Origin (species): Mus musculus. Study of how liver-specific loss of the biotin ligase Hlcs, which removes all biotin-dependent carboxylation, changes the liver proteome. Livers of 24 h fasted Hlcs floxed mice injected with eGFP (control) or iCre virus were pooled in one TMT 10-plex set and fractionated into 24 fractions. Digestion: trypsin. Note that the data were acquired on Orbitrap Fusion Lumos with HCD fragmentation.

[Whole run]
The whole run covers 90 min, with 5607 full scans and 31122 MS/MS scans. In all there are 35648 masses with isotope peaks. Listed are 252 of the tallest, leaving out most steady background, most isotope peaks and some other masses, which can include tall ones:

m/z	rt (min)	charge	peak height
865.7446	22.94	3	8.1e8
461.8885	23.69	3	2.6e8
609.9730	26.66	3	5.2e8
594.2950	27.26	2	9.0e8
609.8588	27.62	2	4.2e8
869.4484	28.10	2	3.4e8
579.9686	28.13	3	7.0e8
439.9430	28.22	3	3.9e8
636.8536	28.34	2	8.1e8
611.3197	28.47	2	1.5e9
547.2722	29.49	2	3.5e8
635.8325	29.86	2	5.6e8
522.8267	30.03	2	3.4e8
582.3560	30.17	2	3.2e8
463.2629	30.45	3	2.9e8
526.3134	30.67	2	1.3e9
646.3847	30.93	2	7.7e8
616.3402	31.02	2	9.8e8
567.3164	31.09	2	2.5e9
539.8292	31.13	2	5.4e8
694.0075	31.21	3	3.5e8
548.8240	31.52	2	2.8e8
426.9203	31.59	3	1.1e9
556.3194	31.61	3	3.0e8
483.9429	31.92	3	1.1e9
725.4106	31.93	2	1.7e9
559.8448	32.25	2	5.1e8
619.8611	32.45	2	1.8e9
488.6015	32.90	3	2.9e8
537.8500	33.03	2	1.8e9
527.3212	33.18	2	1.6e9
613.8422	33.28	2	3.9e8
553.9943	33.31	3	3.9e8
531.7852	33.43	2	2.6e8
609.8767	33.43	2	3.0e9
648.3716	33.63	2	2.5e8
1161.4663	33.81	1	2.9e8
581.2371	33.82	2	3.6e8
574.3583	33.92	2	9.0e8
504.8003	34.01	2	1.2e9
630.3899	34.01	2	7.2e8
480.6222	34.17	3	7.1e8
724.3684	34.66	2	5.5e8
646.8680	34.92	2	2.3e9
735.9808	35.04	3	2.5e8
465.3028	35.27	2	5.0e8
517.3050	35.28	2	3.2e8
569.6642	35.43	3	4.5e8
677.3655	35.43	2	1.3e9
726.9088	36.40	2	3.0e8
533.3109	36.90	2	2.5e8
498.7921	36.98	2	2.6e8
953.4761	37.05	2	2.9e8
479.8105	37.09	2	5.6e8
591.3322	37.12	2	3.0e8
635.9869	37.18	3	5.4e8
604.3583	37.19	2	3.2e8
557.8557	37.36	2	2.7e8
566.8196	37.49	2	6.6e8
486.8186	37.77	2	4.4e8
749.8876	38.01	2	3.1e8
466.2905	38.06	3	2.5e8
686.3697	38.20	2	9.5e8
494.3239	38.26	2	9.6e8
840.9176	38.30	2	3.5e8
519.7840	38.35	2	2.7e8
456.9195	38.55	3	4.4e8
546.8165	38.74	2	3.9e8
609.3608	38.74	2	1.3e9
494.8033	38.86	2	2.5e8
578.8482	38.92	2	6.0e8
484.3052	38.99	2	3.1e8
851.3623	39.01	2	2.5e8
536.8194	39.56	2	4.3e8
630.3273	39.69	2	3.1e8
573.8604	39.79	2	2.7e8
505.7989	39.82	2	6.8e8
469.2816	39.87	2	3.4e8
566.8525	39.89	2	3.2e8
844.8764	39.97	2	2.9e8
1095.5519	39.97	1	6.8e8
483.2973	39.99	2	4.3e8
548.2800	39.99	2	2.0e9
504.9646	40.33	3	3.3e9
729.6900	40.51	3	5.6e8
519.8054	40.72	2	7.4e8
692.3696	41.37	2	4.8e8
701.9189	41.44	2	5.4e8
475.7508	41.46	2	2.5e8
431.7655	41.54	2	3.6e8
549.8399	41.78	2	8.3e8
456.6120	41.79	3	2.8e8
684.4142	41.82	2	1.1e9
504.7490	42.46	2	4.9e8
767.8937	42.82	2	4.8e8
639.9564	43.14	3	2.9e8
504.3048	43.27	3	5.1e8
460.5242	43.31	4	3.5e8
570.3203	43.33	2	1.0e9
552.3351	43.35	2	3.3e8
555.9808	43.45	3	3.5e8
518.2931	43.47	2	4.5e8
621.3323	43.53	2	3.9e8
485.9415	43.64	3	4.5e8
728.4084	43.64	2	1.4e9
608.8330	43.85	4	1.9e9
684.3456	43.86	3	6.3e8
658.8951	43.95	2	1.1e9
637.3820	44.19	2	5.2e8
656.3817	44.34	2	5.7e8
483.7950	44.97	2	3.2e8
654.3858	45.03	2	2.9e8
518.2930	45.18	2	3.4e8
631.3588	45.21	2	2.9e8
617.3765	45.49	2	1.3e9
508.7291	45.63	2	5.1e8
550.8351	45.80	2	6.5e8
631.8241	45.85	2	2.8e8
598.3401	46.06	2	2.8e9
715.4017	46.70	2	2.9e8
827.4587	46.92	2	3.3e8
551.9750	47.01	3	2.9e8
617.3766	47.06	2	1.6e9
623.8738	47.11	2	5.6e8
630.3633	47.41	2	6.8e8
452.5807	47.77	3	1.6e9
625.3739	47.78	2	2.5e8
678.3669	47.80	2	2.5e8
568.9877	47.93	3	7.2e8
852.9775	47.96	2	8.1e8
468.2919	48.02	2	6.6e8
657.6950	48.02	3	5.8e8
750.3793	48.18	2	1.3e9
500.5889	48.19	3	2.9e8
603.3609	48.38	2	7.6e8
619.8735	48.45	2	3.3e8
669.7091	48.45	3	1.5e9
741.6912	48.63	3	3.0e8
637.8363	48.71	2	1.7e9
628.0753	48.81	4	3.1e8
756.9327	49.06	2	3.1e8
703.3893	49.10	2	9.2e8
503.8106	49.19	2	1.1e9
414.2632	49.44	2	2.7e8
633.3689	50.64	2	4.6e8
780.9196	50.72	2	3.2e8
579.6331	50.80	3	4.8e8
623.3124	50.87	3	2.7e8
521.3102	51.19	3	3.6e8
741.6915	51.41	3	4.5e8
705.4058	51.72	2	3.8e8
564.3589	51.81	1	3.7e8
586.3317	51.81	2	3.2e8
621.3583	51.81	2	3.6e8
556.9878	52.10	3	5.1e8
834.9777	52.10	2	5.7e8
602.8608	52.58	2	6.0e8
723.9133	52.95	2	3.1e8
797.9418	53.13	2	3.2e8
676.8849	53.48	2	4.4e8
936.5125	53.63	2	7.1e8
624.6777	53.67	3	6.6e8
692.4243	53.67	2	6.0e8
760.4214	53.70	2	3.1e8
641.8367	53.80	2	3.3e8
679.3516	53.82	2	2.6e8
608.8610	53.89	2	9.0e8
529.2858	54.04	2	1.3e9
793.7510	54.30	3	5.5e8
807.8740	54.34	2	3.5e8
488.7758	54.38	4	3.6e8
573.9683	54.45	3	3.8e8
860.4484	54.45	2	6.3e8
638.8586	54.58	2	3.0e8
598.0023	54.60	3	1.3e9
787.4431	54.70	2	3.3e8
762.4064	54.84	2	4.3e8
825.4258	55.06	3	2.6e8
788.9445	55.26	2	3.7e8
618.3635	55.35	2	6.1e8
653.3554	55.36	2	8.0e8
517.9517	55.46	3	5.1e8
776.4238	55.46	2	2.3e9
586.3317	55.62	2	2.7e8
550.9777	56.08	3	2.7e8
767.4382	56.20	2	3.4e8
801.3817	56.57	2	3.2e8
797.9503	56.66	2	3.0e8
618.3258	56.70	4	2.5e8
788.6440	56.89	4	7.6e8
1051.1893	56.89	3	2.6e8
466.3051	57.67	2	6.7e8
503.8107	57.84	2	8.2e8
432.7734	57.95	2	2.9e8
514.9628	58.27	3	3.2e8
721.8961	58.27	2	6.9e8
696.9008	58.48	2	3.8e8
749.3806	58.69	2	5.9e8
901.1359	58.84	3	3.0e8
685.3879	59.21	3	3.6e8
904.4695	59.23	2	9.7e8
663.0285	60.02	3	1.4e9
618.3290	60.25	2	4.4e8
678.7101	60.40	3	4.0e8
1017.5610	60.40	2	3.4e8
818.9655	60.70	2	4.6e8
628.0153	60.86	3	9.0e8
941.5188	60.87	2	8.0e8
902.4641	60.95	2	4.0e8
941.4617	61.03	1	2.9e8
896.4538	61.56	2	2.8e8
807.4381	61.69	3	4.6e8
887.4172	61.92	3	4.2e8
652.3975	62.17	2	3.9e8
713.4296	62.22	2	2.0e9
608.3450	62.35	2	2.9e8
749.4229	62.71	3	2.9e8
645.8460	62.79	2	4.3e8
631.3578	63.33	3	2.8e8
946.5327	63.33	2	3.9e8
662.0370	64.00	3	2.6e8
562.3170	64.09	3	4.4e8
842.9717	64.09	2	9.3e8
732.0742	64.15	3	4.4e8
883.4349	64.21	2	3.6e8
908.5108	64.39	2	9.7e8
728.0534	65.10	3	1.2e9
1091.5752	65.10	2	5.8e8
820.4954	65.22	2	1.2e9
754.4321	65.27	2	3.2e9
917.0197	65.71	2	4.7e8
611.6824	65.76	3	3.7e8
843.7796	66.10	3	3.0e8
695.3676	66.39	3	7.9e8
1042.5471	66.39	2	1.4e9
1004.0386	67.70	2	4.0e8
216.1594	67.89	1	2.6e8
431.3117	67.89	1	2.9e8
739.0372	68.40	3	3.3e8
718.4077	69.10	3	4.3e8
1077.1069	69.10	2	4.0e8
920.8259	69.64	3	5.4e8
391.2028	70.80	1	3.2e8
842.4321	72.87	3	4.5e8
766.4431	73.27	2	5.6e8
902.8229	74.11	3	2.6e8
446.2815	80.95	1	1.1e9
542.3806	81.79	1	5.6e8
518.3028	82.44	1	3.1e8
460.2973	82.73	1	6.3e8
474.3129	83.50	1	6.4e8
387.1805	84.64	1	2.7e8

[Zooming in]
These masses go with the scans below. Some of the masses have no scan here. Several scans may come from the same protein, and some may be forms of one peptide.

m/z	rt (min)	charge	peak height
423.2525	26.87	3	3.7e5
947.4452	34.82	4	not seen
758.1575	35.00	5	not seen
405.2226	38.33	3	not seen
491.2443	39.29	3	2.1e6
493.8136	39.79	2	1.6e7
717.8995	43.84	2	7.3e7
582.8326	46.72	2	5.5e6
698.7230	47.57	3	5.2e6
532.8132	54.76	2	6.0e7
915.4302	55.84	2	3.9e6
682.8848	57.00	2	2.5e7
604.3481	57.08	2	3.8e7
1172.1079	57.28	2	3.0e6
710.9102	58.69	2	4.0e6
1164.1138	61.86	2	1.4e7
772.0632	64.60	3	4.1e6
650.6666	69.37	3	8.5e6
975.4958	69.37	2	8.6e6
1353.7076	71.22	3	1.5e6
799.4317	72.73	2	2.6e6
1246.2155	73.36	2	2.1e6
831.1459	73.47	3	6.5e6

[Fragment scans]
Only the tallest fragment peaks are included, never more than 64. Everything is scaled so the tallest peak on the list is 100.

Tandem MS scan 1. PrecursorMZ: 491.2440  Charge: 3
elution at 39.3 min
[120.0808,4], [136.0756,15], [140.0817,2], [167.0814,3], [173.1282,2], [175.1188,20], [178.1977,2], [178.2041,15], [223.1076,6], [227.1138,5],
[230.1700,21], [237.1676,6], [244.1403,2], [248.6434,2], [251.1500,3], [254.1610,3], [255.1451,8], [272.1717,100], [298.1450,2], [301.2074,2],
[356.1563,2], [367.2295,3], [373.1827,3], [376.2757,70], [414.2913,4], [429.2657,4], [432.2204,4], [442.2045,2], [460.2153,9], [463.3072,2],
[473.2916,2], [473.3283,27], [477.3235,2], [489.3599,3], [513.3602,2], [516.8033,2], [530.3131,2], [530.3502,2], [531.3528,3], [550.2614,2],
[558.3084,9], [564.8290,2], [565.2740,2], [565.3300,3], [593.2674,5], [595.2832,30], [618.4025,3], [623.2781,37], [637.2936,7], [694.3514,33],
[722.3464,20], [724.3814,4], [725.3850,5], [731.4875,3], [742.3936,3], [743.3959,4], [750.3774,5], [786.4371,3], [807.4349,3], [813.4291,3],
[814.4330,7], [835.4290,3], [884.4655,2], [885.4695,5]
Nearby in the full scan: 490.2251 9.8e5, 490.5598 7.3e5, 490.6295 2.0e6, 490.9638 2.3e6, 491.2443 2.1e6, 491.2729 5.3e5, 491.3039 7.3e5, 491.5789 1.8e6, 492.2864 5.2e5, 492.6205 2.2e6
Peaks accounted for:
136.0756 imm(Y)
175.1188 y1
227.1138 b2-NH3
244.1403 b2
254.1610 y2-H2O
255.1451 y2-NH3
272.1717 y2
356.1563 b3-NH3
373.1827 b3
432.2204 a4
442.2045 b4-H2O
460.2153 b4
550.2614 y4
595.2832 a5
623.2781 b5
637.2936 y5
694.3514 a6
722.3464 b6
750.3774 y6
807.4349 a7
835.4290 b7
Shortlist:
#1 SRESYVLSYDPR | near certain
From: Endonuclease G, mitochondrial (Endog, O08600)

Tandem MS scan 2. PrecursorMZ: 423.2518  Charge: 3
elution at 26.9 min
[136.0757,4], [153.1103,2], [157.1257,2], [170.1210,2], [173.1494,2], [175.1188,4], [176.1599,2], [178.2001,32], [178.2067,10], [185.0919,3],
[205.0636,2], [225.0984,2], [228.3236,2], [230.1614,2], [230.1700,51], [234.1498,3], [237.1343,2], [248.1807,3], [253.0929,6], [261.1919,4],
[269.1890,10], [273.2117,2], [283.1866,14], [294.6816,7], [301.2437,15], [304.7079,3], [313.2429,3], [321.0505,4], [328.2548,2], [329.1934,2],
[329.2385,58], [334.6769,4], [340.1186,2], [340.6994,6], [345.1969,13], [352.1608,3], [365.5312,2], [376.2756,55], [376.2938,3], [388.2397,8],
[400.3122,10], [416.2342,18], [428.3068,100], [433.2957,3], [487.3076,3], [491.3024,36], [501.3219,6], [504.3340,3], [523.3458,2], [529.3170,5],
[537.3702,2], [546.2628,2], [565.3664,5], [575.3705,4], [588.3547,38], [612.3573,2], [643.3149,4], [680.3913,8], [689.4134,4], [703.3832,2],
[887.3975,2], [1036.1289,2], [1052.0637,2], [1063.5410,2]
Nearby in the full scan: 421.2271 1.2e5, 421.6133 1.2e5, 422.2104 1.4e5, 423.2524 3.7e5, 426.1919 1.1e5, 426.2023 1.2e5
Peaks accounted for:
225.0984 internal-HD-CO
230.1700 whole tag
237.1343 internal-VH
253.0929 internal-HD
283.1866 b3²⁺
294.6816 y3²⁺
301.2437 a1
329.2385 b1
340.6994 b4²⁺
352.1608 internal-VHD
376.2756 y1
400.3122 a2
428.3068 b2
491.3024 y2
537.3702 a3
565.3664 b3
588.3547 y3
680.3913 b4
703.3832 y4
Shortlist:
#1 (tmt)-VVHDPDK(tmt) | near certain
From: Mitochondrial inner membrane protein OXA1L (Oxa1l, Q8BGA9) (or a close relative)

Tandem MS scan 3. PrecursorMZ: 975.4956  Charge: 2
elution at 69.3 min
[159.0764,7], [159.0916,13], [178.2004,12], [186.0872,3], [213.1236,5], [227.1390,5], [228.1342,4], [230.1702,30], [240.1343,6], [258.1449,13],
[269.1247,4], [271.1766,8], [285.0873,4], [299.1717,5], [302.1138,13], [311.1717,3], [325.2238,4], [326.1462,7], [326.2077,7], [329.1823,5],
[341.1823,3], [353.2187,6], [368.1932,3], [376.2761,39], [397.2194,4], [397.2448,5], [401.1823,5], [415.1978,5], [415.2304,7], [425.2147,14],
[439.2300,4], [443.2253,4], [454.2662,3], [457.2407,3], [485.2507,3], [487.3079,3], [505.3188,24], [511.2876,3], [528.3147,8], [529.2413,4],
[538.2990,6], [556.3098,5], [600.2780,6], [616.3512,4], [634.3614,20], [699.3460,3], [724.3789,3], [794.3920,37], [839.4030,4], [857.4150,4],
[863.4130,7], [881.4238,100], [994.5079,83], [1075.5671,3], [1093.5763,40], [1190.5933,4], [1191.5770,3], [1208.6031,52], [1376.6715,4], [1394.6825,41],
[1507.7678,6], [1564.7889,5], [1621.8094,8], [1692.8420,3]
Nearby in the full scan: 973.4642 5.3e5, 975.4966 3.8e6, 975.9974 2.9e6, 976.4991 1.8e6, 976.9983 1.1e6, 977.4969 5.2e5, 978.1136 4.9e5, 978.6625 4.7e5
Peaks accounted for:
159.0764 b2
159.0916 imm(W)
186.0872 internal-AGG
228.1342 internal-GVA
230.1702 whole tag
240.1343 b3-H2O
258.1449 b3
299.1717 internal-AGGL
302.1138 internal-WD
311.1717 b4-H2O
329.1823 b4
368.1932 b5-H2O
376.2761 y1
401.1823 internal-WDV
415.1978 internal-LWD
415.2304 a6
425.2147 b6-H2O
443.2253 b6
487.3079 y2-H2O
505.3188 y2
528.3147 a7
538.2990 b7-H2O
556.3098 b7
616.3512 y3-H2O
634.3614 y3
724.3789 b8-H2O
794.3920 y4
839.4030 b9-H2O
857.4150 b9
863.4130 y5-H2O
881.4238 y5
994.5079 y6
1075.5671 y7-H2O
1093.5763 y7
1190.5933 y8-H2O
1191.5770 y8-NH3
1208.6031 y8
1376.6715 y9-H2O
1394.6825 y9
1507.7678 y10
1564.7889 y11
1621.8094 y12
1692.8420 y13
Shortlist:
#1 TGVAGGLWDVLSC(cam)EEK(tmt) | near certain
From: Macrophage mannose receptor 1 (Mrc1, Q61830)

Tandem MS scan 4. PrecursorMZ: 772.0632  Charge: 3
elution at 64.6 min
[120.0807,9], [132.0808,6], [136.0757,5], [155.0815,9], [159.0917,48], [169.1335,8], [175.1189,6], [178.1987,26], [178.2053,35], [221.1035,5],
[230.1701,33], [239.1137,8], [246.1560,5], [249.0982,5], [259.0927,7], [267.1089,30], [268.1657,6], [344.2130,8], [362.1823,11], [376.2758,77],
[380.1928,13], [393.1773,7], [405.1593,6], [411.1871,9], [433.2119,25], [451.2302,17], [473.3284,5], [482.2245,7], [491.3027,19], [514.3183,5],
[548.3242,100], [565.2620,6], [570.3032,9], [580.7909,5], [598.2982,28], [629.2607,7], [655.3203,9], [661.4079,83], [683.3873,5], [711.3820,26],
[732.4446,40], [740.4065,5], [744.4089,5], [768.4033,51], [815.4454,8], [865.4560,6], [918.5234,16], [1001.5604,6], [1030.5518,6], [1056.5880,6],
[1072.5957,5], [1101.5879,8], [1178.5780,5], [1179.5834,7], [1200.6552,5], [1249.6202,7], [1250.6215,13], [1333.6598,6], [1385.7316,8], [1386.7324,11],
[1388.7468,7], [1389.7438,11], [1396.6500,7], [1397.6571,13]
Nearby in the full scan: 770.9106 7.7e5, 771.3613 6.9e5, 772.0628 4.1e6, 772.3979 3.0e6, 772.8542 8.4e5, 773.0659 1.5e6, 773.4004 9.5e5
Peaks accounted for:
120.0807 imm(F)
155.0815 internal-GP
159.0917 imm(W)
230.1701 whole tag
239.1137 a2
246.1560 y2²⁺
249.0982 b2-H2O
267.1089 b2
268.1657 internal-LGP
362.1823 b3-H2O
376.2758 y1
380.1928 b3
405.1593 internal-AM(ox)W
411.1871 internal-PPSE
451.2302 b4
482.2245 internal-PPSEA
491.3027 y2
548.3242 y3
570.3032 a5
580.7909 b11-H2O²⁺
598.2982 b5
629.2607 internal-PPSEAM(ox)
661.4079 y4
683.3873 a6
711.3820 b6
732.4446 y5
740.4065 a7
768.4033 b7
865.4560 b8
918.5234 y6
1001.5604 y7-CH4SO
1072.5957 y8-CH4SO
1178.5780 b11
1179.5834 b11 13C
1249.6202 b12
1385.7316 y11-CH4SO
1386.7324 y11-CH4SO 13C
1396.6500 b13
Shortlist:
#1 HEIAFLGPPSEAM(ox)WALGDK(tmt) | near certain
From: Acetyl-CoA carboxylase 2 (Acacb, E9Q4Z2)

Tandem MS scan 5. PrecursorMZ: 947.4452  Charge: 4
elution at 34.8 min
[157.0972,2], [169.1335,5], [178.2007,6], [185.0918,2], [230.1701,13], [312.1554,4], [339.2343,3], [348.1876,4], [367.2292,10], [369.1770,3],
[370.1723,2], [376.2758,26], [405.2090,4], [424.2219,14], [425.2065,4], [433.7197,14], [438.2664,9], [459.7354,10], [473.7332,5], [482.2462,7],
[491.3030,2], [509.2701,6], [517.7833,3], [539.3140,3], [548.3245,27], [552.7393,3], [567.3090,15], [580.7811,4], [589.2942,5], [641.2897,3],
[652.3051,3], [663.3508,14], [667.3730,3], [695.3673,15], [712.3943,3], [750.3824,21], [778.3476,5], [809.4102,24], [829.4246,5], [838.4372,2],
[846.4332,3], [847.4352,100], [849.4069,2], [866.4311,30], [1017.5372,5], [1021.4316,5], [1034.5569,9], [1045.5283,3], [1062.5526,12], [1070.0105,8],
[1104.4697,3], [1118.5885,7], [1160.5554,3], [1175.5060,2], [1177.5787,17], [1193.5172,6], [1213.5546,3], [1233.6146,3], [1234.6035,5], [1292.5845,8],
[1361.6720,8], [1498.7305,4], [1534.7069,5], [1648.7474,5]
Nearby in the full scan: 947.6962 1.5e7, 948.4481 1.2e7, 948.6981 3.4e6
Peaks accounted for:
157.0972 internal-PS-CO
185.0918 internal-PS
230.1701 whole tag
312.1554 internal-PVD
339.2343 a1
348.1876 b4²⁺
367.2292 b1
369.1770 internal-GPVD
370.1723 internal-PGSQ
376.2758 y1
405.2090 b5²⁺
424.2219 y6²⁺
425.2065 b6-NH3²⁺
433.7197 b6²⁺
438.2664 b2
473.7332 b7-NH3²⁺
482.2462 b7²⁺
491.3030 y2
509.2701 y8²⁺
539.3140 a3
548.3245 y3
567.3090 b3
580.7811 b9-NH3²⁺
589.2942 b9²⁺
663.3508 y4
667.3730 a4
695.3673 b4
750.3824 y5
809.4102 b5
829.4246 y6-H2O
838.4372 a6
847.4352 y6
849.4069 b6-NH3
866.4311 b6
1017.5372 y8
1034.5569 a8
1045.5283 b8-NH3
1062.5526 b8
1070.0105 y20²⁺
1118.5885 y9
1160.5554 b9-NH3
1177.5787 b9
1213.5546 b22²⁺
1233.6146 y10
1234.6035 b10
1361.6720 y12
1498.7305 y13
1534.7069 b13
1648.7474 b14
Shortlist:
#1 (tmt)-HAEQNGPVDGQGDNPGSQAAEHGADTAVPSDGDK(tmt) | near certain
From: Heat shock 70 kDa protein 4 (Hspa4, Q61316)

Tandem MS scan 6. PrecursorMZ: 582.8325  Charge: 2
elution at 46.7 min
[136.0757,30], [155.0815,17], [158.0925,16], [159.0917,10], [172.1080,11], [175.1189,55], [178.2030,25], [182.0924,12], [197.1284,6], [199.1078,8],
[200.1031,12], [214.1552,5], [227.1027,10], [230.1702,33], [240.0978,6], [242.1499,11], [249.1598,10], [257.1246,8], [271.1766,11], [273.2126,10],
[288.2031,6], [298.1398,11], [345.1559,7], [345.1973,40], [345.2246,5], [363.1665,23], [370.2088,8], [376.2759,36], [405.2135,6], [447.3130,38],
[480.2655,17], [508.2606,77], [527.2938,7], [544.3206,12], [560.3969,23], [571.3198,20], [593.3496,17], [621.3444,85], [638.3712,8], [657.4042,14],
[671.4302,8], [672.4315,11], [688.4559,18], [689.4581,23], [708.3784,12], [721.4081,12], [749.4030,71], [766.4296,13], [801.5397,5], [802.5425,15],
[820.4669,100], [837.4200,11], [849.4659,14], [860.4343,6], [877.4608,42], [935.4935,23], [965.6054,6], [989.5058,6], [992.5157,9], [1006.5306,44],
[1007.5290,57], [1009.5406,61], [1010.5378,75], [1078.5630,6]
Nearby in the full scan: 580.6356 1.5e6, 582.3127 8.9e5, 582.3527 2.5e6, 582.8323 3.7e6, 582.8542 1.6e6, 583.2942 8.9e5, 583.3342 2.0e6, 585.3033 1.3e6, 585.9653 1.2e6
Peaks accounted for:
136.0757 imm(Y)
158.0925 y1-NH3
175.1189 y1
214.1552 internal-IQ-CO
230.1702 whole tag
242.1499 internal-IQ
257.1246 internal-QQ
271.1766 y2-NH3
288.2031 y2
345.1973 b1
370.2088 internal-IQQ
405.2135 internal-YIQ
480.2655 a2
508.2606 b2
527.2938 y4-NH3
544.3206 y4
593.3496 a3
621.3444 b3
657.4042 y5
721.4081 a4
749.4030 b4
820.4669 y6
849.4659 a5
860.4343 b5-NH3
877.4608 b5
Shortlist:
#1 (tmt)-DYIQQLR | near certain
From: Large ribosomal subunit protein uL22m (Mrpl22, Q8BU88)

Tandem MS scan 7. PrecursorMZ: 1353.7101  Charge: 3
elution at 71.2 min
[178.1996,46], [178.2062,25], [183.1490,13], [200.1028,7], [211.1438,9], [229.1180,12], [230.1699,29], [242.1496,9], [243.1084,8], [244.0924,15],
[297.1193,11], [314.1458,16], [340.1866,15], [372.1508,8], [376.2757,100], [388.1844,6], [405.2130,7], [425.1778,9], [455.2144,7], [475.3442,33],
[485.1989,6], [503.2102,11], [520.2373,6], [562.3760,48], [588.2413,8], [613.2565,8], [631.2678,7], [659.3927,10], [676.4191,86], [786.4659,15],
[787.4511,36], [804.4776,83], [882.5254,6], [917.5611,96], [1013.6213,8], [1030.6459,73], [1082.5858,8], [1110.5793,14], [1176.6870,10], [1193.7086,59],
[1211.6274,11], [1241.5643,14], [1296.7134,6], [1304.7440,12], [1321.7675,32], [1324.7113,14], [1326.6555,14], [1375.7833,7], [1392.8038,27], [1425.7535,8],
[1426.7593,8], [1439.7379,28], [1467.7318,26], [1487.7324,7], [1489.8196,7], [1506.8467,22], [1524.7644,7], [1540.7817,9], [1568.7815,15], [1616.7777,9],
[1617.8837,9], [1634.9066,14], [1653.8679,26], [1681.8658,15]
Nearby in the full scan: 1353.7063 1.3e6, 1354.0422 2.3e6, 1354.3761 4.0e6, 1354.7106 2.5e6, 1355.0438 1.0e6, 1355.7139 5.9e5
Peaks accounted for:
183.1490 internal-PL-CO
200.1028 internal-AQ
211.1438 internal-PL
229.1180 b2
230.1699 whole tag
242.1496 internal-QI
243.1084 internal-QN
244.0924 internal-QD
314.1458 internal-QNA
340.1866 internal-EPL
372.1508 internal-QDQ
376.2757 y1
388.1844 internal-TGTQ
405.2130 internal-QYL
455.2144 b4
475.3442 y2
562.3760 y3
659.3927 y4-NH3
676.4191 y4
786.4659 y5-H2O
787.4511 y5-NH3
804.4776 y5
917.5611 y6
1013.6213 y7-NH3
1030.6459 y7
1176.6870 y8-NH3
1193.7086 y8
1241.5643 b11
1304.7440 y9-NH3
1321.7675 y9
1375.7833 y10-NH3
1392.8038 y10
1439.7379 a13
1467.7318 b13
1489.8196 y11-NH3
1506.8467 y11
1540.7817 a14
1568.7815 b14
1617.8837 y12-NH3
1634.9066 y12
1653.8679 a15
1681.8658 b15
Shortlist:
#1 IDEPLEGSEDRIITITGTQDQIQNAQYLLQNSVK(tmt) | near certain
From: Heterogeneous nuclear ribonucleoprotein K (Hnrnpk, P61979)

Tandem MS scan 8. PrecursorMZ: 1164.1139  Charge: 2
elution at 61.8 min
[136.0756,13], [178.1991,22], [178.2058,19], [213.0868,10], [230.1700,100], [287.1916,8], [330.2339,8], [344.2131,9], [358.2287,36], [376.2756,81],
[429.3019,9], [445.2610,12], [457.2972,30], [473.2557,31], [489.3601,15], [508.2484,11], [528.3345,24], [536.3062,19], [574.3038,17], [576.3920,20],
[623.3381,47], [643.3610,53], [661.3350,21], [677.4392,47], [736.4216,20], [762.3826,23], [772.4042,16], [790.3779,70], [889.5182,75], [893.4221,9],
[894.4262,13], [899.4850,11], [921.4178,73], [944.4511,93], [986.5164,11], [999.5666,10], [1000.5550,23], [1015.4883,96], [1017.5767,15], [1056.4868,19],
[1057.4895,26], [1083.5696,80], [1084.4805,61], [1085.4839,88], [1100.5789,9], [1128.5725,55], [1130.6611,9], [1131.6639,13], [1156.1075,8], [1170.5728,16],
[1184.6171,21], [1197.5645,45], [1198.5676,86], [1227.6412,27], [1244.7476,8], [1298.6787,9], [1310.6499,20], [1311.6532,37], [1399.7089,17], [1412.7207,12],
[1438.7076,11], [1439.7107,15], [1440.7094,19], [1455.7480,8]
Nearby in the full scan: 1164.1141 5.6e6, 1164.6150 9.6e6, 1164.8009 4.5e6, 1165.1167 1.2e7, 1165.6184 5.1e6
Peaks accounted for:
136.0756 imm(Y)
230.1700 whole tag
287.1916 b1
344.2131 b2
376.2756 y1
445.2610 a3
473.2557 b3
489.3601 y2
574.3038 b4
576.3920 y3
661.3350 b5
677.4392 y4
762.3826 a6
790.3779 b6
889.5182 y6
893.4221 a7
921.4178 b7
999.5666 y7-H2O
1000.5550 y7-NH3
1017.5767 y7
1056.4868 a8
1084.4805 b8
1130.6611 y8
1197.5645 b9
1310.6499 b10
1438.7076 b11
1439.7107 b11 13C
1440.7094 b11 13C2
Shortlist:
#1 (tmt)-GGETSEMYLIQPDTSIK(tmt) | near certain
From: Fibrinogen beta chain (Fgb, Q8K0E8)

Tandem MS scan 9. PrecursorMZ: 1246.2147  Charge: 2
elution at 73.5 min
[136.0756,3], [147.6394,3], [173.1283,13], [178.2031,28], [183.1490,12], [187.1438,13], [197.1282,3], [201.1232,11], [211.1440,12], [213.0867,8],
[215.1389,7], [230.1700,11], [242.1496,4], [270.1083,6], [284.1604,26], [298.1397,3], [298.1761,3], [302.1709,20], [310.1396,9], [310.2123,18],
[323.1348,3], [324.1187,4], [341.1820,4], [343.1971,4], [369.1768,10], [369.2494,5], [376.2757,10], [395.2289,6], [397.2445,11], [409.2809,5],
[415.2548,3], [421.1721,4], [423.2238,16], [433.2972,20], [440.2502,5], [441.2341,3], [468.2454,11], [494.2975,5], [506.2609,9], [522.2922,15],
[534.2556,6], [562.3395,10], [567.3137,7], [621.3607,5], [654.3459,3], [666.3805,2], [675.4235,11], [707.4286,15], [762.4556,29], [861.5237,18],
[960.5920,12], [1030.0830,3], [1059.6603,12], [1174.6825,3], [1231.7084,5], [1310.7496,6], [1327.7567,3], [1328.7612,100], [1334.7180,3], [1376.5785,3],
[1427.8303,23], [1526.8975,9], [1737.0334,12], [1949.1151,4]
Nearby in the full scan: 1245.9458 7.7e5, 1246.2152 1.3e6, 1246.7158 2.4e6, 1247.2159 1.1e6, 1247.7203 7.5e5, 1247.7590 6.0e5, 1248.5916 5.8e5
Peaks accounted for:
173.1283 a2
183.1490 internal-PI-CO
187.1438 internal-LT-CO
197.1282 internal-VP
201.1232 b2
211.1440 internal-PI
213.0867 internal-PD
215.1389 internal-LT
230.1700 whole tag
242.1496 internal-IQ
270.1083 internal-PGD
284.1604 b3-H2O
302.1709 b3
310.1396 internal-PDP
310.2123 internal-PIV
343.1971 internal-TIQ
369.1768 internal-VPGD
376.2757 y1
397.2445 b4-H2O
409.2809 internal-PIVV
415.2548 b4
423.2238 internal-PDPI
433.2972 y2
440.2502 internal-TIQP
468.2454 internal-PGDVV
522.2922 internal-PDPIV
562.3395 y3
567.3137 internal-PGDVVV
621.3607 internal-PDPIVV
675.4235 y4
762.4556 y5
861.5237 y6
960.5920 y7
1030.0830 y18-H2O²⁺
1059.6603 y8
1174.6825 y9
1231.7084 y10
1310.7496 y11-H2O
1328.7612 y11
1427.8303 y12
1526.8975 y13
1737.0334 y15
1949.1151 y17
Shortlist:
#1 SLTIQPDPIVVPGDVVVSLEGK(tmt) | near certain
From: Ganglioside GM2 activator (Gm2a, Q60648)

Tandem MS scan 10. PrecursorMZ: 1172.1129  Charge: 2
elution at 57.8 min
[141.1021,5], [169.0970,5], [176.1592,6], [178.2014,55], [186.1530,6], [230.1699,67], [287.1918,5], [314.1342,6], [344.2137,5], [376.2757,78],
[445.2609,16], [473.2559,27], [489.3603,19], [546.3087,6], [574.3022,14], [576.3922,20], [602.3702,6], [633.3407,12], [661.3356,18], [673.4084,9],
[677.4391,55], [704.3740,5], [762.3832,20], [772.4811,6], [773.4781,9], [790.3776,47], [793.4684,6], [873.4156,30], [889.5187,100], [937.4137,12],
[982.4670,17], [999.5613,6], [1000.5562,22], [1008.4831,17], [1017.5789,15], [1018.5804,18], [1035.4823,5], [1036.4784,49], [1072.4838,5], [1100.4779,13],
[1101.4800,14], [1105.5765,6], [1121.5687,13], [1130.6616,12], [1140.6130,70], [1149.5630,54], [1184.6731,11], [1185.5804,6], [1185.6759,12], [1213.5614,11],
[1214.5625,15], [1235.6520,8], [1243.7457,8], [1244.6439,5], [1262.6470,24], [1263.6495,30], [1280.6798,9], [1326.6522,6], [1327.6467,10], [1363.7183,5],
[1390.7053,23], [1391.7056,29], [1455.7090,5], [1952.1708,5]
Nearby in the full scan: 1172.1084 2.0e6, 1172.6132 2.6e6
Compared with scan 8, this peptide measures about 16.00 Da heavier. Shared peaks include that scan's b6, y1, y2, y3, y4, y6, y7 and y8. Moved by the same mass: that scan's b7 to 937.4137, b8 to 1100.4779, b9 to 1213.5614, b10 to 1326.6522.
Peaks accounted for:
230.1699 whole tag
287.1918 b1
314.1342 internal-PDT
344.2137 b2
376.2757 y1
445.2609 a3
473.2559 b3
489.3603 y2
546.3087 a4
574.3022 b4
576.3922 y3
633.3407 a5
661.3356 b5
677.4391 y4
762.3832 a6
790.3776 b6
873.4156 b7-CH4SO
889.5187 y6
937.4137 b7
999.5613 y7-H2O
1000.5562 y7-NH3
1017.5789 y7
1018.5804 y7 13C
1036.4784 b8-CH4SO
1072.4838 a8
1100.4779 b8
1101.4800 b8 13C
1130.6616 y8
1149.5630 b9-CH4SO
1213.5614 b9
1214.5625 b9 13C
1243.7457 y9
1262.6470 b10-CH4SO
1263.6495 b10-CH4SO 13C
1326.6522 b10
1390.7053 b11-CH4SO
1391.7056 b11-CH4SO 13C
Shortlist:
#1 (tmt)-GGETSEM(ox)YLIQPDTSIK(tmt) | near certain
From: Fibrinogen beta chain (Fgb, Q8K0E8)

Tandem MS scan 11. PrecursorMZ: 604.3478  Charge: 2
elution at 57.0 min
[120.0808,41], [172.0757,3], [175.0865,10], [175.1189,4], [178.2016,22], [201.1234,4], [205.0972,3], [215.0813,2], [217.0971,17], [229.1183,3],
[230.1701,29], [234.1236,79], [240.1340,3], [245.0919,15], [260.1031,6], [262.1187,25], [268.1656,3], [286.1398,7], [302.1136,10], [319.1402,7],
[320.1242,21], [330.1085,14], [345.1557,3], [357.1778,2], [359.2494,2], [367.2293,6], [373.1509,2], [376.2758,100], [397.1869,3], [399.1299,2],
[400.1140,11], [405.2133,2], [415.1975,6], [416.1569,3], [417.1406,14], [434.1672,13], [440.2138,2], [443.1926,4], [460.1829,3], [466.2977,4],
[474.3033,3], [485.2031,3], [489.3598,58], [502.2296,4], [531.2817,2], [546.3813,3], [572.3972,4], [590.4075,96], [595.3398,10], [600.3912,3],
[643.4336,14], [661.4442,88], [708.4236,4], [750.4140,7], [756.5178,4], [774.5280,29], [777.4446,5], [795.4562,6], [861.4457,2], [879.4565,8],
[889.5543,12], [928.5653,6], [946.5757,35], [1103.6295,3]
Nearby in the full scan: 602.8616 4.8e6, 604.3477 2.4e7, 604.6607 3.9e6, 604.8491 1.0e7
Peaks accounted for:
120.0808 imm(F)
201.1234 internal-DL-CO
205.0972 internal-FG
229.1183 internal-DL
230.1701 whole tag
234.1236 a2
245.0919 b2-NH3
262.1187 b2
286.1398 internal-GDL
302.1136 b3-NH3
319.1402 b3
320.1242 internal-FGD
357.1778 internal-GDLA
359.2494 y1-NH3
376.2758 y1
416.1569 b4-H2O
417.1406 b4-NH3
434.1672 b4
489.3598 y2
572.3972 y3-H2O
590.4075 y3
595.3398 prec-H2O²⁺
643.4336 y4-H2O
661.4442 y4
756.5178 y5-H2O
774.5280 y5
889.5543 y6
928.5653 y7-H2O
946.5757 y7
Shortlist:
#1 NFGDLATIK(tmt) | near certain
From: Macrophage mannose receptor 1 (Mrc1, Q61830)

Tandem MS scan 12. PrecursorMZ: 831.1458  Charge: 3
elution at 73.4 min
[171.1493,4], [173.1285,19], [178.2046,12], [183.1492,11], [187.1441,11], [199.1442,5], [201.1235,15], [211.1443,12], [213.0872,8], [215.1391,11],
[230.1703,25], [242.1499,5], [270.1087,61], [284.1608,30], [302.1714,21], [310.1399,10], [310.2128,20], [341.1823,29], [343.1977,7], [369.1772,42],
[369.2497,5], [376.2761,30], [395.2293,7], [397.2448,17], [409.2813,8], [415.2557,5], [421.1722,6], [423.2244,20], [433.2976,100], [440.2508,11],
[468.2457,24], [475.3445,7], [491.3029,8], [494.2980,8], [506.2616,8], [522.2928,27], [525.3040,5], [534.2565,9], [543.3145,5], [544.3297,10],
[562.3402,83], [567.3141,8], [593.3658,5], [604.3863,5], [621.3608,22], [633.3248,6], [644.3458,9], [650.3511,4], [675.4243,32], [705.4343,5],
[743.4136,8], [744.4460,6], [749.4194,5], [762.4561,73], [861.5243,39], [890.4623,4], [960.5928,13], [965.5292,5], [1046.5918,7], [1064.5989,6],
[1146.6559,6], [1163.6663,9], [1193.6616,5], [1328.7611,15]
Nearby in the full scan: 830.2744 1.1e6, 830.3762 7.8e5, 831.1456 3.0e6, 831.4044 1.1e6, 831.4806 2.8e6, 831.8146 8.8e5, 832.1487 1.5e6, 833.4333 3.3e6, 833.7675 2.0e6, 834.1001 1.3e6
The same neutral mass as scan 9, at another charge and at about the same time. Shared peaks include scan 9's y1, y2, y3, y4, y5, y6, y7 and y11.
Peaks accounted for:
171.1493 internal-VV-CO
173.1285 a2
183.1492 internal-PI-CO
187.1441 internal-LT-CO
199.1442 internal-VV
201.1235 b2
211.1443 internal-PI
213.0872 internal-PD
215.1391 internal-LT
230.1703 whole tag
242.1499 internal-IQ
270.1087 internal-PGD
284.1608 b3-H2O
302.1714 b3
310.1399 internal-PDP
310.2128 internal-PIV
343.1977 internal-TIQ
369.1772 internal-VPGD
376.2761 y1
397.2448 b4-H2O
409.2813 internal-PIVV
415.2557 b4
423.2244 internal-PDPI
433.2976 y2
440.2508 internal-TIQP
468.2457 internal-PGDVV
522.2928 internal-PDPIV
525.3040 b5-H2O
543.3145 b5
544.3297 y3-H2O
562.3402 y3
567.3141 internal-PGDVVV
621.3608 internal-PDPIVV
675.4243 y4
744.4460 y5-H2O
762.4561 y5
861.5243 y6
960.5928 y7
965.5292 b9
1046.5918 b10-H2O
1064.5989 b10
1163.6663 b11
1328.7611 y11
Shortlist:
#1 SLTIQPDPIVVPGDVVVSLEGK(tmt) | near certain
From: Ganglioside GM2 activator (Gm2a, Q60648)

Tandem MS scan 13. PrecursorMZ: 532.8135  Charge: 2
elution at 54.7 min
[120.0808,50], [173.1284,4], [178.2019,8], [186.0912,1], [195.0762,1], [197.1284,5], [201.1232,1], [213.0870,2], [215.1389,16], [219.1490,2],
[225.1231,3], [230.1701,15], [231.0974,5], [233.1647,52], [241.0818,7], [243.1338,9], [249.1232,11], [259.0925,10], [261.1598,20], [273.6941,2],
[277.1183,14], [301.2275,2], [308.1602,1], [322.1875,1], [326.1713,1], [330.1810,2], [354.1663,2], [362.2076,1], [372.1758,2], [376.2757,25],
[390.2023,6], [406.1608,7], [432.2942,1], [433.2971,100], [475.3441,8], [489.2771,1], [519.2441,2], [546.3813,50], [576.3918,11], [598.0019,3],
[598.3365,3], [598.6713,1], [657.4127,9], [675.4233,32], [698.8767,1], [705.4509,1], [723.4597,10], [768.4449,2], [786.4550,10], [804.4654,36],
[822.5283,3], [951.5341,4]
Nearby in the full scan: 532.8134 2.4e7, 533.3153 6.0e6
Peaks accounted for:
120.0808 imm(F)
215.1389 internal-EL-CO
225.1231 internal-EL-H2O
230.1701 whole tag
231.0974 internal-EE-CO
233.1647 a2
241.0818 internal-EE-H2O
243.1338 internal-EL
249.1232 internal-FE-CO
259.0925 internal-EE
261.1598 b2
277.1183 internal-FE
354.1663 internal-EEL-H2O
362.2076 a3
372.1758 internal-EEL
376.2757 y1
390.2023 b3
406.1608 internal-FEE
433.2971 y2
519.2441 b4
546.3813 y3
657.4127 y4-H2O
675.4233 y4
786.4550 y5-H2O
804.4654 y5
951.5341 y6
Shortlist:
#1 LFEELGK(tmt) | near certain
From: Heat shock 70 kDa protein 4 (Hspa4, Q61316) (or a close relative)

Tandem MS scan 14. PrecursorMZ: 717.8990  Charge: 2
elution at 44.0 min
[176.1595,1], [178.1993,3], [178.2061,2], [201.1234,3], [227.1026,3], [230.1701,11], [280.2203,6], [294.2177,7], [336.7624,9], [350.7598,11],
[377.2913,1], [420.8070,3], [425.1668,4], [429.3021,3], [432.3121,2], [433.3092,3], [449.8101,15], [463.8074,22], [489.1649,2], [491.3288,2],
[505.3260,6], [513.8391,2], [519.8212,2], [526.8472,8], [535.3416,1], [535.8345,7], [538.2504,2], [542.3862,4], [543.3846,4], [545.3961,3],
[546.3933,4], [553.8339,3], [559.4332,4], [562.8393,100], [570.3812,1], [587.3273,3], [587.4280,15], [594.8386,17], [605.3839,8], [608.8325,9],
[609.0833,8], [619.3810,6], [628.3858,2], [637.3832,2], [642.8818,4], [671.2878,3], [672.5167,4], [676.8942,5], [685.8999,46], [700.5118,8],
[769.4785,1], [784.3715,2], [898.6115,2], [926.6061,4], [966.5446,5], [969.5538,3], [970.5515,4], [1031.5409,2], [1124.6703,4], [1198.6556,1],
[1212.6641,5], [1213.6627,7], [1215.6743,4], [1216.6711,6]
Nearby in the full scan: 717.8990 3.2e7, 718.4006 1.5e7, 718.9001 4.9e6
Peaks accounted for:
230.1701 whole tag
463.8074 b4²⁺
559.4332 a1
587.4280 b1
594.8386 b6²⁺
671.2878 y6-CH4SO
672.5167 a2
685.8999 prec-CH4SO²⁺
700.5118 b2
784.3715 y7-CH4SO
898.6115 a4
926.6061 b4
1124.6703 b6-CH4SO
Shortlist:
#1 (tmt)-K(tmt)LPEM(ox)DID | very likely
From: Heat shock 70 kDa protein 4 (Hspa4, Q61316)

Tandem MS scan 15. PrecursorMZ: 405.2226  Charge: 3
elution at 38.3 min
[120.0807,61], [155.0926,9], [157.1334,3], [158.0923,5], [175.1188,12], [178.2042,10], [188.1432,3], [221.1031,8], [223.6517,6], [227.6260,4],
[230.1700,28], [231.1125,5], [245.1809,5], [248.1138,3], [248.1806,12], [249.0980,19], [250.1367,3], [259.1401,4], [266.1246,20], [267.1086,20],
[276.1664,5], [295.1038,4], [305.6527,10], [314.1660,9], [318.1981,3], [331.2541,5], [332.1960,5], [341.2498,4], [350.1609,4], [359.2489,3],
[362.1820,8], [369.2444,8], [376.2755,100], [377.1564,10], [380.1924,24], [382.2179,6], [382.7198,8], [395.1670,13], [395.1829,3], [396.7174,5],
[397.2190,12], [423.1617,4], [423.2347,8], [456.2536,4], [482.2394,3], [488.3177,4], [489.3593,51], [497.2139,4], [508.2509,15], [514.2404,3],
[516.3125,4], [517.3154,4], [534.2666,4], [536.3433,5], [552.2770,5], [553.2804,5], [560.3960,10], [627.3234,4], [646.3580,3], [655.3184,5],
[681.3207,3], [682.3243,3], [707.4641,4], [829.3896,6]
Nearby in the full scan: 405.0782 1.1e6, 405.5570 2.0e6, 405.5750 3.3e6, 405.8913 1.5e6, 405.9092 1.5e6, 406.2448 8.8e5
Peaks accounted for:
120.0807 imm(F)
158.0923 y1-NH3
175.1188 y1
230.1700 whole tag
259.1401 y2-NH3
276.1664 y2
423.2347 y3
516.3125 b2-NH3
534.2666 y4-H2O
552.2770 y4
681.3207 y5
Shortlist:
#1 (tmt)-RFEEFTR | near certain
From: Acetyl-CoA carboxylase 2 (Acacb, E9Q4Z2)

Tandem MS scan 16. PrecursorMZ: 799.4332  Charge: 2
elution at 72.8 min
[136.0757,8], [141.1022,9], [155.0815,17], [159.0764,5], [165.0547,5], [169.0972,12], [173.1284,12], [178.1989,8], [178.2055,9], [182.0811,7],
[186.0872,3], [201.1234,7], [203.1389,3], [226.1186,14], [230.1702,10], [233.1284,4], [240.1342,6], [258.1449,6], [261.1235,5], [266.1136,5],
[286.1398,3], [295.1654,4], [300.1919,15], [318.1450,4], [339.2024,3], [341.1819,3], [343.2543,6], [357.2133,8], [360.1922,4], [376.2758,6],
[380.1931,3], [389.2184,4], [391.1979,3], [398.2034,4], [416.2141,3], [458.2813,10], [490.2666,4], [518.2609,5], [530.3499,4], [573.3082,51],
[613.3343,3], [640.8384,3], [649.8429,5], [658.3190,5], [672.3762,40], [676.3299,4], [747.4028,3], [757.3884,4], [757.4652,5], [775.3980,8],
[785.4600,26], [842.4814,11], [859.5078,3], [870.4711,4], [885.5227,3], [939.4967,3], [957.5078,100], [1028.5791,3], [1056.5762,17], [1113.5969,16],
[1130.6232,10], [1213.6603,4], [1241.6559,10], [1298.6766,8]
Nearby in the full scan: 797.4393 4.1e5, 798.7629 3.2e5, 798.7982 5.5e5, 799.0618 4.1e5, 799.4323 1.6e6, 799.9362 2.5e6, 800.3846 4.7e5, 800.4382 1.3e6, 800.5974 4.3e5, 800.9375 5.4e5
Peaks accounted for:
141.1022 internal-PA-CO
155.0815 internal-GP
169.0972 internal-PA
186.0872 internal-GQ
203.1389 y2
226.1186 internal-GPA
230.1702 whole tag
286.1398 internal-LGD
300.1919 y3
339.2024 y4-H2O
343.2543 b1
357.2133 y4
458.2813 b2
573.3082 b3
672.3762 b4
757.4652 a5
785.4600 b5
842.4814 b6
939.4967 b7-H2O
957.5078 b7
1028.5791 a8
1056.5762 b8
1113.5969 b9
1213.6603 a10
1241.6559 b10
1298.6766 b11
Shortlist:
#1 (tmt)-LDDVLGDVGQGPAL | near certain
From: O-phosphoseryl-tRNA(Sec) selenium transferase (Sepsecs, Q6P6M7)

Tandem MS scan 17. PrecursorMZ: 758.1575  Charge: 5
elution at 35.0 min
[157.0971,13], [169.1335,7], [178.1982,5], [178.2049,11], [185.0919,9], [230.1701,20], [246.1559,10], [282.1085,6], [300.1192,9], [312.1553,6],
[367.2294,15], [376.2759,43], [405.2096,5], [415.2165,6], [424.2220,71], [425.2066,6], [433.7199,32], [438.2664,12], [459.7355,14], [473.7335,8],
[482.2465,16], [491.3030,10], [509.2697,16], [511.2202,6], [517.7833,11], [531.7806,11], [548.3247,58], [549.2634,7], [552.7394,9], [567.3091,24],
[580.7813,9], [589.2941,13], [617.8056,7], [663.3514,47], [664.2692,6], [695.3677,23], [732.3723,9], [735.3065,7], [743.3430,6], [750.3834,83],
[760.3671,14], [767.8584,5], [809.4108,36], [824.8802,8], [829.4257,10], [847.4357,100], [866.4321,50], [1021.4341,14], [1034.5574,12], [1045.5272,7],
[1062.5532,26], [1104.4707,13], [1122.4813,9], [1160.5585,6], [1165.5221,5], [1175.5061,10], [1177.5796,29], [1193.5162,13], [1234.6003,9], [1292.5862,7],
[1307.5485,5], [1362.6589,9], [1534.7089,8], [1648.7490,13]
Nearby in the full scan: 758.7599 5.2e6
Same neutral mass as scan 5, at another charge and at about the same time. Recurring here: that scan's y1, y2, y3, y4, y5, y6, y6²⁺ and y8²⁺.
Peaks accounted for:
157.0971 internal-PS-CO
185.0919 internal-PS
230.1701 whole tag
246.1559 y2²⁺
282.1085 internal-PSD-H2O
300.1192 internal-PSD
312.1553 internal-PVD
367.2294 b1
376.2759 y1
405.2096 b5²⁺
415.2165 y6-H2O²⁺
424.2220 y6²⁺
425.2066 b6-NH3²⁺
433.7199 b6²⁺
438.2664 b2
473.7335 b7-NH3²⁺
482.2465 b7²⁺
491.3030 y2
509.2697 y8²⁺
531.7806 b8²⁺
548.3247 y3
567.3091 b3
580.7813 b9-NH3²⁺
589.2941 b9²⁺
617.8056 b10²⁺
663.3514 y4
695.3677 b4
732.3723 y5-H2O
750.3834 y5
767.8584 b13²⁺
809.4108 b5
824.8802 b14²⁺
829.4257 y6-H2O
847.4357 y6
866.4321 b6
1034.5574 a8
1045.5272 b8-NH3
1062.5532 b8
1160.5585 b9-NH3
1177.5796 b9
1234.6003 b10
1362.6589 b11
1534.7089 b13
1648.7490 b14
Shortlist:
#1 (tmt)-HAEQNGPVDGQGDNPGSQAAEHGADTAVPSDGDK(tmt) | near certain
From: Heat shock 70 kDa protein 4 (Hspa4, Q61316)

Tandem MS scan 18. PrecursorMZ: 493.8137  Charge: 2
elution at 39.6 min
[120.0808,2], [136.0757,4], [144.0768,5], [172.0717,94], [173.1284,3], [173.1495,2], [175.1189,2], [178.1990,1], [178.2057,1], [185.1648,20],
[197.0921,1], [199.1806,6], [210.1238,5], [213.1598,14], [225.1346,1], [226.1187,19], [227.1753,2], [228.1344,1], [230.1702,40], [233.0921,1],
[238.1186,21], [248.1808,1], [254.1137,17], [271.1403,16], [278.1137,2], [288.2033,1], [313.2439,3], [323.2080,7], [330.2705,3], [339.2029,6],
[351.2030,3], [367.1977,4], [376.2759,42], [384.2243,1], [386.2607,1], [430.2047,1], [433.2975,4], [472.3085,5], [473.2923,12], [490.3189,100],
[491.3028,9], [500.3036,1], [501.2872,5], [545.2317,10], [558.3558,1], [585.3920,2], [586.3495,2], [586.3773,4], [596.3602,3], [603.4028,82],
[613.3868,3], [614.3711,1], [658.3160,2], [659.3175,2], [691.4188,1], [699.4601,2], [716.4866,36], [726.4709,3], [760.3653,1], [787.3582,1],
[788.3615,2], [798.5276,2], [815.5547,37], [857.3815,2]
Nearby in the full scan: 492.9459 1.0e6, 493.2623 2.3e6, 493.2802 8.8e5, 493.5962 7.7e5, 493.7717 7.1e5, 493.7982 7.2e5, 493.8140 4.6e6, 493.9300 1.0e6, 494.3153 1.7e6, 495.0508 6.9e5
Peaks accounted for: nothing assigned
Shortlist: no peptide assigned

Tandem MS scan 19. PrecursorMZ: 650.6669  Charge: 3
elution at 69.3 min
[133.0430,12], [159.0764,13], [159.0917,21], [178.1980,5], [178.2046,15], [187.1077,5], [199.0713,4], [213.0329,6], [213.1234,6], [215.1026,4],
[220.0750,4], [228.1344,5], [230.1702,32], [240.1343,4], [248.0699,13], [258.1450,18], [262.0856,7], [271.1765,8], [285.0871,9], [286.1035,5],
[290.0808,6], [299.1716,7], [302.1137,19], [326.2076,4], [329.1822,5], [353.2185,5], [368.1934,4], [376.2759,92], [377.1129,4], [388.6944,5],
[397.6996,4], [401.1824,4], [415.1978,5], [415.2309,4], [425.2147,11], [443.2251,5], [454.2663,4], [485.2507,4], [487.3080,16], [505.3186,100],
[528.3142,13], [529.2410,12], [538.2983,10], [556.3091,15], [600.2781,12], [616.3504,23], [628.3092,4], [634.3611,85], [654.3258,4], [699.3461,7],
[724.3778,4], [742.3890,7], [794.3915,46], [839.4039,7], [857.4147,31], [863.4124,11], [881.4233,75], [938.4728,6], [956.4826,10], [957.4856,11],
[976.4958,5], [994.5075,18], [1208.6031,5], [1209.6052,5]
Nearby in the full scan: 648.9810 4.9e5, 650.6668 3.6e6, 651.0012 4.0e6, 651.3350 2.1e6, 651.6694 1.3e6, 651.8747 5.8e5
Same neutral mass as scan 3, at another charge and at about the same time. The peaks in common include scan 3's b9, y1, y2, y3, y4, y5, y6 and y8.
Peaks accounted for:
133.0430 imm(C(cam))
159.0764 b2
159.0917 imm(W)
187.1077 internal-DV-CO
215.1026 internal-DV
220.0750 internal-SC(cam)-CO
228.1344 internal-GVA
230.1702 whole tag
240.1343 b3-H2O
248.0699 internal-SC(cam)
258.1450 b3
262.0856 internal-C(cam)E-CO
290.0808 internal-C(cam)E
299.1716 internal-AGGL
302.1137 internal-WD
329.1822 b4
368.1934 b5-H2O
376.2759 y1
377.1129 internal-SC(cam)E
388.6944 y4-H2O²⁺
397.6996 y4²⁺
401.1824 internal-WDV
415.1978 internal-LWD
415.2309 a6
425.2147 b6-H2O
443.2251 b6
487.3080 y2-H2O
505.3186 y2
528.3142 a7
538.2983 b7-H2O
556.3091 b7
616.3504 y3-H2O
634.3611 y3
724.3778 b8-H2O
742.3890 b8
794.3915 y4
839.4039 b9-H2O
857.4147 b9
863.4124 y5-H2O
881.4233 y5
938.4728 b10-H2O
956.4826 b10
957.4856 b10 13C
976.4958 y6-H2O
994.5075 y6
1208.6031 y8
1209.6052 y8 13C
Shortlist:
#1 TGVAGGLWDVLSC(cam)EEK(tmt) | near certain
From: Macrophage mannose receptor 1 (Mrc1, Q61830)

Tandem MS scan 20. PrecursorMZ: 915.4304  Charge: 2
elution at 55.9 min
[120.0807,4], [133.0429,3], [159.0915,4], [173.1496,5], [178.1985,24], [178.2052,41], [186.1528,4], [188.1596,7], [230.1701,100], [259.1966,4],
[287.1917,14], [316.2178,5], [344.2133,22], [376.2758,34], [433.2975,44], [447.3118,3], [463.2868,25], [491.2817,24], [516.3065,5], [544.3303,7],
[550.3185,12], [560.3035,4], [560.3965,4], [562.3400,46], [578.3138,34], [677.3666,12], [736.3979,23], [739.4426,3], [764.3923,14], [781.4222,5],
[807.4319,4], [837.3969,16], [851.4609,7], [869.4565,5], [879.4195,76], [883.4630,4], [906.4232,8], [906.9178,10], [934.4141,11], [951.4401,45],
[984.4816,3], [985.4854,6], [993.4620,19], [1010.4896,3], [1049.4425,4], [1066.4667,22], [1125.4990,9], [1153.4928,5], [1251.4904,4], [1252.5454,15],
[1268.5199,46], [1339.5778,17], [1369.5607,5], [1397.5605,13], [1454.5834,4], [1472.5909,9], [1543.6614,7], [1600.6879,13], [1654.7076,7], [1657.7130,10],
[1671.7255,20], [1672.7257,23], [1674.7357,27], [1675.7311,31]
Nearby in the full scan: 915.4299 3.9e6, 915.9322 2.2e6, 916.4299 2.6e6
Peaks accounted for:
120.0807 imm(F)
133.0429 imm(C(cam))
159.0915 imm(W)
230.1701 whole tag
259.1966 a1
287.1917 b1
316.2178 a2
344.2133 b2
376.2758 y1
433.2975 y2
463.2868 a3
491.2817 b3
544.3303 y3-H2O
550.3185 a4
560.3035 b4-H2O
562.3400 y3
578.3138 b4
677.3666 y4
736.3979 a5
764.3923 b5
837.3969 y5
879.4195 b6
906.4232 prec-H2O²⁺
906.9178 prec-NH3²⁺
934.4141 y6-NH3
951.4401 y6
993.4620 b7
1049.4425 y7-NH3
1066.4667 y7
1125.4990 a8
1153.4928 b8
1251.4904 b9-NH3
1252.5454 y8
1268.5199 b9
1339.5778 y9
1369.5607 a10
1397.5605 b10
1454.5834 b11
1543.6614 y11
Shortlist:
#1 (tmt)-GGFSWDNC(cam)DEGK(tmt) | near certain
From: Ganglioside GM2 activator (Gm2a, Q60648)

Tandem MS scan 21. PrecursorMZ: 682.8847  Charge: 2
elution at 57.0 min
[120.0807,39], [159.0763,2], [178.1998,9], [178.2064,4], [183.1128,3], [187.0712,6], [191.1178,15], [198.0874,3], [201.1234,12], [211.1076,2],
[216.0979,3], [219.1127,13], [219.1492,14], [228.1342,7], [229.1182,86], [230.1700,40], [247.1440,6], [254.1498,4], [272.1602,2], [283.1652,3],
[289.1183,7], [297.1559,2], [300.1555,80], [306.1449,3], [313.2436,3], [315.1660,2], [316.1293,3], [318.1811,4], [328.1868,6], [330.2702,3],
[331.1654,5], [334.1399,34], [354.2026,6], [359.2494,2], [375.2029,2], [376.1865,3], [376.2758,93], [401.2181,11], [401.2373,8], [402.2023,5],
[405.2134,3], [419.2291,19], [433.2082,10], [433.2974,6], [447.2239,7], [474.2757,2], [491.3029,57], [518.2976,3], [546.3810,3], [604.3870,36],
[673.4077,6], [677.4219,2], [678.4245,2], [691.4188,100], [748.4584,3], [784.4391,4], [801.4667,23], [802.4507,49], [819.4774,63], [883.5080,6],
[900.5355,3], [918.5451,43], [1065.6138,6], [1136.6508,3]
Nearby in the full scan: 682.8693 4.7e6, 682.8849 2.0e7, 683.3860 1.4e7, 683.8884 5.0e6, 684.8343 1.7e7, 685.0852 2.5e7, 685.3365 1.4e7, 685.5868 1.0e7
Peaks accounted for:
120.0807 imm(F)
159.0763 internal-DA-CO
187.0712 internal-DA
191.1178 internal-AF-CO
198.0874 internal-QS-H2O
201.1234 a2
211.1076 b2-H2O
216.0979 internal-QS
219.1127 internal-AF
219.1492 internal-FV-CO
228.1342 internal-VQ
229.1182 b2
230.1700 whole tag
247.1440 internal-FV
272.1602 a3
297.1559 internal-VQS-H2O
300.1555 b3
315.1660 internal-VQS
318.1811 internal-AFV
334.1399 internal-DAF
359.2494 y1-NH3
375.2029 internal-FVQ
376.2758 y1
401.2373 y5-H2O²⁺
419.2291 a4
433.2082 internal-DAFV
447.2239 b4
474.2757 y2-NH3
491.3029 y2
604.3870 y3
673.4077 y4-H2O
691.4188 y4
801.4667 y5-H2O
802.4507 y5-NH3
819.4774 y5
900.5355 y6-H2O
918.5451 y6
1065.6138 y7
1136.6508 y8
Shortlist:
#1 IDAFVQSLDK(tmt) | near certain
From: O-phosphoseryl-tRNA(Sec) selenium transferase (Sepsecs, Q6P6M7)

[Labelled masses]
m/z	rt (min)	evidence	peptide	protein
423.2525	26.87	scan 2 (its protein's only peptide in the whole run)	(tmt)-VVHDPDK(tmt)	Oxa1l (or a close relative) (rests on one peptide)
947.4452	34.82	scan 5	(tmt)-HAEQNGPVDGQGDNPGSQAAEHGADTAVPSDGDK(tmt)	Hspa4
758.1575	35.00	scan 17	(tmt)-HAEQNGPVDGQGDNPGSQAAEHGADTAVPSDGDK(tmt)	Hspa4
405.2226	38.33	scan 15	(tmt)-RFEEFTR	Acacb
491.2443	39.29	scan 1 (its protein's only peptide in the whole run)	SRESYVLSYDPR	Endog (rests on one peptide)
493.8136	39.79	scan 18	no label	-
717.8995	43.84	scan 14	(tmt)-K(tmt)LPEM(ox)DID	Hspa4
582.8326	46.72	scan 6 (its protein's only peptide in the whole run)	(tmt)-DYIQQLR	Mrpl22 (rests on one peptide)
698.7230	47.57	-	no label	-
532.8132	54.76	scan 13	LFEELGK(tmt)	Hspa4 (or a close relative)
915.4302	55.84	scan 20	(tmt)-GGFSWDNC(cam)DEGK(tmt)	Gm2a
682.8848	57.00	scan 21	IDAFVQSLDK(tmt)	Sepsecs
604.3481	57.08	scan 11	NFGDLATIK(tmt)	Mrc1
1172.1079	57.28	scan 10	(tmt)-GGETSEM(ox)YLIQPDTSIK(tmt)	Fgb
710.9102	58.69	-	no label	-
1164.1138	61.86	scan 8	(tmt)-GGETSEMYLIQPDTSIK(tmt)	Fgb
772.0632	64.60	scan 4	HEIAFLGPPSEAM(ox)WALGDK(tmt)	Acacb
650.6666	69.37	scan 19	TGVAGGLWDVLSC(cam)EEK(tmt)	Mrc1
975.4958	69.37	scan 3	TGVAGGLWDVLSC(cam)EEK(tmt)	Mrc1
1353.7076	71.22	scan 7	IDEPLEGSEDRIITITGTQDQIQNAQYLLQNSVK(tmt)	Hnrnpk
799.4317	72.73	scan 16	(tmt)-LDDVLGDVGQGPAL	Sepsecs
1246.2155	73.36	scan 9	SLTIQPDPIVVPGDVVVSLEGK(tmt)	Gm2a
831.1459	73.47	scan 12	SLTIQPDPIVVPGDVVVSLEGK(tmt)	Gm2a

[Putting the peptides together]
- Scans 3, 11 and 19: 2 peptides of Macrophage mannose receptor 1 (Mrc1, Q61830). These scans cover residues 605-620 and 831-839 of its 1456 residues.
- Scans 4 and 15: 2 peptides of Acetyl-CoA carboxylase 2 (Acacb, E9Q4Z2). These scans cover residues 357-375 and 1364-1370 of its 2448 residues.
- Scans 5, 13, 14 and 17: 3 peptides of Heat shock 70 kDa protein 4 (Hspa4, Q61316). These scans cover residues 699-705 and 800-841 of its 841 residues. 1 of the peptides could also come from a close relative.
- Scans 9, 12 and 20: 2 peptides of Ganglioside GM2 activator (Gm2a, Q60648). These scans cover residues 32-43 and 50-71 of its 193 residues.
- Scans 16 and 21: 2 peptides of O-phosphoseryl-tRNA(Sec) selenium transferase (Sepsecs, Q6P6M7). These scans cover residues 275-284 and 491-504 of its 504 residues.